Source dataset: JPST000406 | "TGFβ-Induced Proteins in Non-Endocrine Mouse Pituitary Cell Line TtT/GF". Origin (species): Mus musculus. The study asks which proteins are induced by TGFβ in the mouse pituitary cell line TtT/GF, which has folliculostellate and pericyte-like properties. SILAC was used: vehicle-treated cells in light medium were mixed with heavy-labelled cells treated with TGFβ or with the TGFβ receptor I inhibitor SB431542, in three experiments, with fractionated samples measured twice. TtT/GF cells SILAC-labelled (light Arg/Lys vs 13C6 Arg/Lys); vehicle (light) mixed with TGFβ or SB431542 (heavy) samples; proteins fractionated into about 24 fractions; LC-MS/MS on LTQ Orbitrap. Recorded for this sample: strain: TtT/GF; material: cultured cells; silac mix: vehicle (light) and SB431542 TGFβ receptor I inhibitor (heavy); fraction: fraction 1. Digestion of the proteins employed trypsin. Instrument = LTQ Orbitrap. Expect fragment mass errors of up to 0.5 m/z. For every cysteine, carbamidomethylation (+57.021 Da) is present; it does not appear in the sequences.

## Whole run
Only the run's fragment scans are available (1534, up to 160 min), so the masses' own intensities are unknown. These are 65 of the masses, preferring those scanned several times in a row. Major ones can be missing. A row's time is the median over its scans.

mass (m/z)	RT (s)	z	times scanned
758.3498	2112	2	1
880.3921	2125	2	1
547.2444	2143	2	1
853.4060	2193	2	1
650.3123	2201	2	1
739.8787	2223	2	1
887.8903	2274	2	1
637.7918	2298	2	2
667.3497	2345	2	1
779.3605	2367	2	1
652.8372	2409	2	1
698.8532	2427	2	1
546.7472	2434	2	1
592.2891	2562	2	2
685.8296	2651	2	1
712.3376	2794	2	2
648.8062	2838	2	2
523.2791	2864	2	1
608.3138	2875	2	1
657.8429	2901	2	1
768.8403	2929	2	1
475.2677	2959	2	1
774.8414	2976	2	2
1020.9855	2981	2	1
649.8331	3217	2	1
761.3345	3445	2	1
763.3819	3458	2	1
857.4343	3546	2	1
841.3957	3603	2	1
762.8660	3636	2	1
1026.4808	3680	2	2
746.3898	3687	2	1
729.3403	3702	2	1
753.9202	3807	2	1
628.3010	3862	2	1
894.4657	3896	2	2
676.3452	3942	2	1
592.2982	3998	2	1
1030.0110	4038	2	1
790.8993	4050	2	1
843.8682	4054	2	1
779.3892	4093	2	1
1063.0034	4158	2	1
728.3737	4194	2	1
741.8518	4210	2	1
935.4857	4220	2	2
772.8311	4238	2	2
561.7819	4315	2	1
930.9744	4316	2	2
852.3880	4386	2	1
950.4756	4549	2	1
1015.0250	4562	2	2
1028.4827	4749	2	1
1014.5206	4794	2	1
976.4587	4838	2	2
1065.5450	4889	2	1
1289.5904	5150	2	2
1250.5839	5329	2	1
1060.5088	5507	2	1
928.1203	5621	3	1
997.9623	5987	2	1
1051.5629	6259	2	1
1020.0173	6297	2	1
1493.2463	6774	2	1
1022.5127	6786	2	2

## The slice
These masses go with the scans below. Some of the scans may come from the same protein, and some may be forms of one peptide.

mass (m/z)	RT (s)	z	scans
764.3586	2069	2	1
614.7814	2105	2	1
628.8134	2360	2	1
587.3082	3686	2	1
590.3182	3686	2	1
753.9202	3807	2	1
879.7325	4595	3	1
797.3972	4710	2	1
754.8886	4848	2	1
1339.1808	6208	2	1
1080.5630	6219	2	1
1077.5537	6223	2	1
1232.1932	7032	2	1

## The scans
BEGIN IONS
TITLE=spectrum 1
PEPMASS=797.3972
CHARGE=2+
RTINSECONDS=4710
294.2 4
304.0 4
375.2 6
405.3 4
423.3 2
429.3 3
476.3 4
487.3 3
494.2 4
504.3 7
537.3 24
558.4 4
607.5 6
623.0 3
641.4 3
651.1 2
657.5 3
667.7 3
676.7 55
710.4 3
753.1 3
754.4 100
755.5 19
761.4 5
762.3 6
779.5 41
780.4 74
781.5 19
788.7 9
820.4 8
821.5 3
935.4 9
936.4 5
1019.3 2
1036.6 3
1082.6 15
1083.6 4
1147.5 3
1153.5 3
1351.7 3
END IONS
Proposed sequence: ELPTAFDYVEFTR(+6)
Probability correct: 0.99
Runners-up: none found
Protein: Spectrin alpha chain, non-erythrocytic 1 (Sptan1, P16546)
Fragment matches:
676.7  y(11)++
1082.6  y(8)
935.4  y(7)
788.7  precursor-H2O++
820.4  y(6)
936.4  y(7) M+1
558.4  y(4)
1083.6  y(8) M+1
494.2  b(5)-H2O
1351.7  y(11)
657.5  y(5)
641.4  b(6)-H2O
429.3  y(3)
1153.5  y(9)
1147.5  b(10)-H2O
821.5  y(6) M+1
1036.6  b(9)
423.3  b(4)-H2O

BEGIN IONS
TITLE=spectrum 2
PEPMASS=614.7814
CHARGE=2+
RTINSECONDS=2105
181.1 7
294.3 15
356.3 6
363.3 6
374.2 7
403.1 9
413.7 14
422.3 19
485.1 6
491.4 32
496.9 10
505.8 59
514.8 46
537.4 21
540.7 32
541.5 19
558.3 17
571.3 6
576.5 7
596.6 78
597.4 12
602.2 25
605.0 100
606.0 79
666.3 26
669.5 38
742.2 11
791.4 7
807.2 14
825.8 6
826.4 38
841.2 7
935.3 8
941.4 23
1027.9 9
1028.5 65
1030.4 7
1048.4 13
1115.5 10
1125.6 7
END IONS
Proposed sequence: LSSDCEDQIR(+6)
Probability correct: 0.99
Runners-up: none found
Protein: Golgi apparatus protein 1 (Glg1, Q61543)
Fragment matches:
1028.5  y(8)
505.8  y(8)-H2O++
514.8  y(8)++
826.4  y(6)
666.3  y(5)
941.4  y(7)
537.4  y(4)
422.3  y(3)
558.3  y(9)++
294.3  y(2)
413.7  y(6)++
807.2  b(7)
1048.4  b(9)
1115.5  y(9)
403.1  b(4)
935.3  b(8)
181.1  y(1)
1030.4  b(9)-H2O

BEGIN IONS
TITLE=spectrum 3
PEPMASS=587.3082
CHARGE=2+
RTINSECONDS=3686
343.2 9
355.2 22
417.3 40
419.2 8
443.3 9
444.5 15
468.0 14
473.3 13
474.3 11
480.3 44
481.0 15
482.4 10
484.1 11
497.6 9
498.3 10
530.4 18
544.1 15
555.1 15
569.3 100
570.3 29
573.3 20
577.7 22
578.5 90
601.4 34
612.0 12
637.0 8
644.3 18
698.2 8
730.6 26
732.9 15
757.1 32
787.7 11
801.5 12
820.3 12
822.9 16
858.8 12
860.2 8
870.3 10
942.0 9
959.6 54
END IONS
Proposed sequence: DVTGAEALLER
Probability correct: 0.99
Runners-up: none found
Protein: Spectrin alpha chain, non-erythrocytic 1 (Sptan1, P16546)
Fragment matches:
578.5  precursor-H2O++
959.6  y(9)
480.3  y(9)++
417.3  y(3)
601.4  y(5)
730.6  y(6)
355.2  b(4)-H2O
573.3  b(6)
644.3  b(7)
530.4  y(4)
801.5  y(7)

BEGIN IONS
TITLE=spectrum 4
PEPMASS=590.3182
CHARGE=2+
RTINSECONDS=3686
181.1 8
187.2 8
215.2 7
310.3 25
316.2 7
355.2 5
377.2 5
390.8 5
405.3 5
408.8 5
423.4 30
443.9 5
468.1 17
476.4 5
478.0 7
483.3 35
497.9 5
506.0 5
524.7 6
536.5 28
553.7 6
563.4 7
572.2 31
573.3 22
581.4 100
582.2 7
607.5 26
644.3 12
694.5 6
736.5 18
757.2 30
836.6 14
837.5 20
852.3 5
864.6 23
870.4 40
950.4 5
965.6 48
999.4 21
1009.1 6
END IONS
Compared with scan 3, this peptide measures about 6.02 Da heavier. Shared peaks include scan 3's b(6) and b(7). Moved by the same mass: that scan's y(3) to 423.4, y(4) to 536.5, y(5) to 607.5, y(6) to 736.5, y(9) to 965.6.
Proposed sequence: DVTGAEALLER(+6)
Probability correct: 0.99
Runners-up: none found
Protein: Spectrin alpha chain, non-erythrocytic 1 (Sptan1, P16546)
Fragment matches:
581.4  precursor-H2O++
965.6  y(9)
870.4  b(9)
483.3  y(9)++
423.4  y(3)
536.5  y(4)
607.5  y(5)
310.3  y(2)
864.6  y(8)
573.3  b(6)
736.5  y(6)
644.3  b(7)
187.2  a(2)
316.2  b(3)
215.2  b(2)
355.2  b(4)-H2O
405.3  y(3)-H2O

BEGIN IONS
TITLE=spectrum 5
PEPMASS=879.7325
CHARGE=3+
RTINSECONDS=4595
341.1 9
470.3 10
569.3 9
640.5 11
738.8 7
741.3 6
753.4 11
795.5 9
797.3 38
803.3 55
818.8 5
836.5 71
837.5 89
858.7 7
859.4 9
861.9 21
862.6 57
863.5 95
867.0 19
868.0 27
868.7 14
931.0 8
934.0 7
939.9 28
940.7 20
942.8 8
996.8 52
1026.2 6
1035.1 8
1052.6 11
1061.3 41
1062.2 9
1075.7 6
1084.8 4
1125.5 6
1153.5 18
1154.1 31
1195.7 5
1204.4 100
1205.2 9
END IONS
Proposed sequence: TETGQELECLQDHLDDLAVECR(+6)
Probability correct: 0.99
Runners-up: none found
Protein: Golgi apparatus protein 1 (Glg1, Q61543)
Fragment matches:
1204.4  y(20)++
803.3  y(20)+++
996.8  y(16)++
1061.3  y(17)++
939.9  y(15)++
1153.5  y(19)++
868.7  y(7)
753.4  y(6)
640.5  y(5)
470.3  y(3)
569.3  y(4)
795.5  y(13)++
341.1  y(2)
931.0  y(15)-H2O++
942.8  b(16)++
1035.1  b(18)++
934.0  b(16)-H2O++
738.8  y(12)++
1125.5  y(18)++
1026.2  b(18)-H2O++
1075.7  b(19)-H2O++
741.3  b(7)-H2O
1084.8  b(19)++

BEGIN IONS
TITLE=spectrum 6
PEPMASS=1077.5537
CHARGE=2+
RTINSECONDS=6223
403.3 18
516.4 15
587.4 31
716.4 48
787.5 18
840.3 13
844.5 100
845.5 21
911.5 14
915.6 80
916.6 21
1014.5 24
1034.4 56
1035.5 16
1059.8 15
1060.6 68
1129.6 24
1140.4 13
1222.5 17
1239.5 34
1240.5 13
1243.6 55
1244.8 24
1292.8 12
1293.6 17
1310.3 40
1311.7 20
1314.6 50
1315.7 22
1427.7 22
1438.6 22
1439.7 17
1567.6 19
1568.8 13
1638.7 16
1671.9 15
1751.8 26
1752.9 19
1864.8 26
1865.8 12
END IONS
Proposed sequence: ALINADELANDVAGAEALLDR
Probability correct: 0.99
Runners-up: none found
Protein: Spectrin alpha chain, non-erythrocytic 1 (Sptan1, P16546)
Fragment matches:
844.5  y(8)
915.6  y(9)
1243.6  y(12)
1314.6  y(13)
716.4  y(6)
1310.3  b(13)
1239.5  b(12)
587.4  y(5)
1864.8  b(19)
1751.8  b(18)
1014.5  y(10)
1129.6  y(11)
1427.7  y(14)
1315.7  y(13) M+1
1438.6  b(15)
845.5  y(8) M+1
916.6  y(9) M+1
1752.9  b(18) M+1
1567.6  b(16)
787.5  y(7)
403.3  y(3)
1222.5  b(12)-NH3
1439.7  b(15) M+1
1293.6  b(13)-NH3
1638.7  b(17)
516.4  y(4)
1671.9  y(16)
911.5  b(9)
1140.4  b(11)
840.3  b(8)
1240.5  b(12) M+1
1292.8  b(13)-H2O
1865.8  b(19) M+1

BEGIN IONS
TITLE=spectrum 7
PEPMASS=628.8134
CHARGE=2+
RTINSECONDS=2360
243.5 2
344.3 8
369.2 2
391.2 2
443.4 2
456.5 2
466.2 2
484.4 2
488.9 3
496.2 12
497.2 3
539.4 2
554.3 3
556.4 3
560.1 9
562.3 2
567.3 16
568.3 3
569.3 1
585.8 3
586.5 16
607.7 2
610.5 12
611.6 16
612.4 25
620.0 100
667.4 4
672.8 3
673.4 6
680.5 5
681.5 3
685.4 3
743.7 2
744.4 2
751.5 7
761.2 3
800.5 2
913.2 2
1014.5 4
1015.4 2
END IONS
Proposed sequence: QDDFALASQQK(+6)
Probability correct: 0.85
Runners-up: none of these 0.15
Protein: 3-ketoacyl-CoA thiolase A, peroxisomal (Acaa1a, Q921H8)
Fragment matches:
620.0  precursor-H2O++
567.3  y(5)
496.2  y(4)
560.1  b(5)-NH3
751.5  y(7)
673.4  b(6)-NH3
680.5  y(6)
568.3  y(5) M+1
497.2  y(4) M+1
761.2  b(7)
744.4  b(7)-NH3

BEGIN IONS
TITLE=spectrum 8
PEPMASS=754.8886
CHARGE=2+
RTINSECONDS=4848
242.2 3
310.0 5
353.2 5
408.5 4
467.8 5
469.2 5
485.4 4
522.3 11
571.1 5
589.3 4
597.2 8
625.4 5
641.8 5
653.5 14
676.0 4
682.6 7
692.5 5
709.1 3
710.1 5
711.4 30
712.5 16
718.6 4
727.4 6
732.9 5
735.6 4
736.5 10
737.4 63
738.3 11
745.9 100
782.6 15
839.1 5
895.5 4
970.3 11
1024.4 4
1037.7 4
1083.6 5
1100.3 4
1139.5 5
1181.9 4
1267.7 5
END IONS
Proposed sequence: QLQDELEMLVER(+6)
Probability correct: 0.99
Runners-up: none found
Protein: 26S proteasome non-ATPase regulatory subunit 2 (Psmd2, Q8VDM4)
Fragment matches:
745.9  precursor-H2O++
782.6  y(6)
653.5  y(5)
522.3  y(4)
597.2  b(5)-NH3
727.4  b(6)
1139.5  y(9)
1267.7  y(10)
1083.6  b(9)-NH3
353.2  b(3)-NH3
895.5  y(7)
485.4  b(4)
242.2  b(2)

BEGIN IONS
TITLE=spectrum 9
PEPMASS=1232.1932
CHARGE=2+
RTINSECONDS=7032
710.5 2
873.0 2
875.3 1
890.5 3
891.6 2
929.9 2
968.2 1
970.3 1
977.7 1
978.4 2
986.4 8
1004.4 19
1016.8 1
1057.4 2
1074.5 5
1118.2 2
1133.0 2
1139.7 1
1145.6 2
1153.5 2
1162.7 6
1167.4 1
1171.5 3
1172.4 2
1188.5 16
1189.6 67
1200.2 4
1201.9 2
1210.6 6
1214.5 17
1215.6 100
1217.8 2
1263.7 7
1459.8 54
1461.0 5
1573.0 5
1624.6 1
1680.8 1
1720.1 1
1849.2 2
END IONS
Proposed sequence: AELATEEFLPVTPILEGFVILR(+6)
Probability correct: 0.90
Runners-up: none found
Protein: 26S proteasome non-ATPase regulatory subunit 2 (Psmd2, Q8VDM4)
Fragment matches:
1459.8  y(13)
1004.4  b(9)
986.4  b(9)-H2O
1263.7  y(11)
1162.7  y(10)
1573.0  y(14)

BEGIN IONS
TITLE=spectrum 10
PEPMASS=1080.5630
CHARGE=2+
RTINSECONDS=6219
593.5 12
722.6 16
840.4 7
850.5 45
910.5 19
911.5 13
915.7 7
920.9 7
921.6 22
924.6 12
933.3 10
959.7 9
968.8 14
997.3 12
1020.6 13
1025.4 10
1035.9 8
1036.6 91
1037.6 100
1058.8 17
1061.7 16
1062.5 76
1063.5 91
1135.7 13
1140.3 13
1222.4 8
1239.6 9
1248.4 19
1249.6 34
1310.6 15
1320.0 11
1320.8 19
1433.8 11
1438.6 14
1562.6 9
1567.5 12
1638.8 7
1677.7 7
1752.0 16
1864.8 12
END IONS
Against scan 6, the neutral mass is about 6.02 Da heavier. Recurring here: scan 6's b(11), b(12), b(13), b(15), b(16), b(17), b(18) and b(19). Shifted by that mass: scan 6's y(5) to 593.5, y(6) to 722.6, y(8) to 850.5, y(9) to 921.6, y(10) to 1020.6.
Proposed sequence: ALINADELANDVAGAEALLDR(+6)
Probability correct: 0.99
Runners-up: none found
Protein: Spectrin alpha chain, non-erythrocytic 1 (Sptan1, P16546)
Fragment matches:
850.5  y(8)
1249.6  y(12)
921.6  y(9)
1320.8  y(13)
1752.0  b(18)
722.6  y(6)
1310.6  b(13)
1438.6  b(15)
1135.7  y(11)
1020.6  y(10)
1140.3  b(11)
1864.8  b(19)
1567.5  b(16)
593.5  y(5)
1433.8  y(14)
1025.4  b(10)
1562.6  y(15)
1239.6  b(12)
1222.4  b(12)-NH3
840.4  b(8)
1677.7  y(16)
1638.8  b(17)

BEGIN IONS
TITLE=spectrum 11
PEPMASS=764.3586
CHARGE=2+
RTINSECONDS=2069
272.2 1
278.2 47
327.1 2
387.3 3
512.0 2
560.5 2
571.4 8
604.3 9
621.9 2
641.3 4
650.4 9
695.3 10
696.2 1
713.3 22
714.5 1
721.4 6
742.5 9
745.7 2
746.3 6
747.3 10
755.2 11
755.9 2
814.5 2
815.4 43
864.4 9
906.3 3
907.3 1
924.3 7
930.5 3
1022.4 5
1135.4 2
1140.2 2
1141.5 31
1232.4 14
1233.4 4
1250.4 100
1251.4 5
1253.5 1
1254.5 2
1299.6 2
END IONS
Proposed sequence: VEGTPNDPNPNDPR(+6)
Probability correct: 0.99
Runners-up: none found
Protein: Mannose-1-phosphate guanylyltransferase regulatory subunit alpha (Gmppa, Q922H4)
Fragment matches:
1250.4  b(12)
278.2  y(2)
815.4  y(7)
1141.5  y(10)
713.3  b(7)
1232.4  b(12)-H2O
755.2  precursor-H2O++
695.3  b(7)-H2O
650.4  y(12)++
604.3  y(5)
571.4  y(10)++
924.3  b(9)
1251.4  b(12) M+1
1233.4  b(12)-H2O M+1
641.3  y(12)-H2O++
387.3  b(4)
906.3  b(9)-H2O
930.5  y(8)

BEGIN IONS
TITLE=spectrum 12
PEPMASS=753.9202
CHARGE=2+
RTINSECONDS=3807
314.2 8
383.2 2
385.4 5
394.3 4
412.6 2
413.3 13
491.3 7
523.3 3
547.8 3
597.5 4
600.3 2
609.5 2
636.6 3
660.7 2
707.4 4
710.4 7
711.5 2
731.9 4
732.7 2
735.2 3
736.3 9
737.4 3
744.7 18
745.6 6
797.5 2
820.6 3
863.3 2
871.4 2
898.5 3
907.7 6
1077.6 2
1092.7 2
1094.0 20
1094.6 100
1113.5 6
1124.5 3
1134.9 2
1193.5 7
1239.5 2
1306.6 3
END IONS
Proposed sequence: AEIVPVTTTVLDDK(+6)
Probability correct: 0.99
Runners-up: none found
Protein: 3-ketoacyl-CoA thiolase A, peroxisomal (Acaa1a, Q921H8)
Fragment matches:
1094.6  y(10)
744.7  precursor-H2O++
413.3  b(4)
314.2  b(3)
710.4  b(7)
1193.5  y(11)
385.4  a(4)
597.5  y(11)++
898.5  y(8)
1306.6  y(12)
547.8  y(10)++
1124.5  b(11)
711.5  b(7) M+1
797.5  y(7)
1077.6  y(10)-NH3
1239.5  b(12)
383.2  y(3)
609.5  b(6)

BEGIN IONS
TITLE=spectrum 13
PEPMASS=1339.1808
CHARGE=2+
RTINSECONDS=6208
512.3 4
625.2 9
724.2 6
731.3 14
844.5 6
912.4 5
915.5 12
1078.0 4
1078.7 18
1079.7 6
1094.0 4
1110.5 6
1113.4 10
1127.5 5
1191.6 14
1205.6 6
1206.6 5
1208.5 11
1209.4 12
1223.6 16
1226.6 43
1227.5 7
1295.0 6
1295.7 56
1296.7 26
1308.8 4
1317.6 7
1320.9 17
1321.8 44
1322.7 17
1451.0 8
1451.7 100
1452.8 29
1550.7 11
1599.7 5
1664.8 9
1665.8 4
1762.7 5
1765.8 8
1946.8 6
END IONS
Proposed sequence: IPVTDEEQTNVPYIYAIGDILEGK
Probability correct: 0.90
Runners-up: none found
Protein: Thioredoxin reductase 1, cytoplasmic (Txnrd1, Q9JMH6)
Fragment matches:
1451.7  y(13)
1226.6  b(11)
1452.8  y(13) M+1
1078.7  y(10)
731.3  y(7)
1191.6  y(11)
1209.4  b(11)-NH3
915.5  y(9)
1208.5  b(11)-H2O
1550.7  y(14)
1664.8  y(15)
1765.8  y(16)
1227.5  b(11) M+1
1946.8  b(17)
1110.5  b(10)-NH3
1079.7  y(10) M+1
844.5  y(8)
1762.7  b(15)
1599.7  b(14)
1127.5  b(10)
912.4  b(8)
1665.8  y(15) M+1

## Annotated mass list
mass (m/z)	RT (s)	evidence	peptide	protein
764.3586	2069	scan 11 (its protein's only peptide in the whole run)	VEGTPNDPNPNDPR(+6)	Gmppa (rests on one peptide)
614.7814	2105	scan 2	LSSDCEDQIR(+6)	Glg1
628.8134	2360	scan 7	QDDFALASQQK(+6)	Acaa1a
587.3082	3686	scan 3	DVTGAEALLER	Sptan1
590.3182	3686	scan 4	DVTGAEALLER(+6)	Sptan1
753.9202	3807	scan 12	AEIVPVTTTVLDDK(+6)	Acaa1a
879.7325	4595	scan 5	TETGQELECLQDHLDDLAVECR(+6)	Glg1
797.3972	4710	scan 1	ELPTAFDYVEFTR(+6)	Sptan1
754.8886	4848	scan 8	QLQDELEMLVER(+6)	Psmd2
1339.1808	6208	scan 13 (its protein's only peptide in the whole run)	IPVTDEEQTNVPYIYAIGDILEGK	Txnrd1 (rests on one peptide)
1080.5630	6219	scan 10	ALINADELANDVAGAEALLDR(+6)	Sptan1
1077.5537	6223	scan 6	ALINADELANDVAGAEALLDR	Sptan1
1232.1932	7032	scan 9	AELATEEFLPVTPILEGFVILR(+6)	Psmd2

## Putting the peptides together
- Scans 1, 3, 4, 6 and 10: 3 peptides of Spectrin alpha chain, non-erythrocytic 1 (Sptan1, P16546). These scans cover residues 382-402, 1370-1380 and 2455-2467 of its 2472 residues.
- Scans 2 and 5: 2 peptides of Golgi apparatus protein 1 (Glg1, Q61543). These scans cover residues 647-668 and 976-985 of its 1175 residues.
- Scans 7 and 12: 2 peptides of 3-ketoacyl-CoA thiolase A, peroxisomal (Acaa1a, Q921H8). These scans cover residues 199-209 and 221-234 of its 424 residues.
- Scans 8 and 9: 2 peptides of 26S proteasome non-ATPase regulatory subunit 2 (Psmd2, Q8VDM4). These scans cover residues 51-62 and 880-901 of its 908 residues.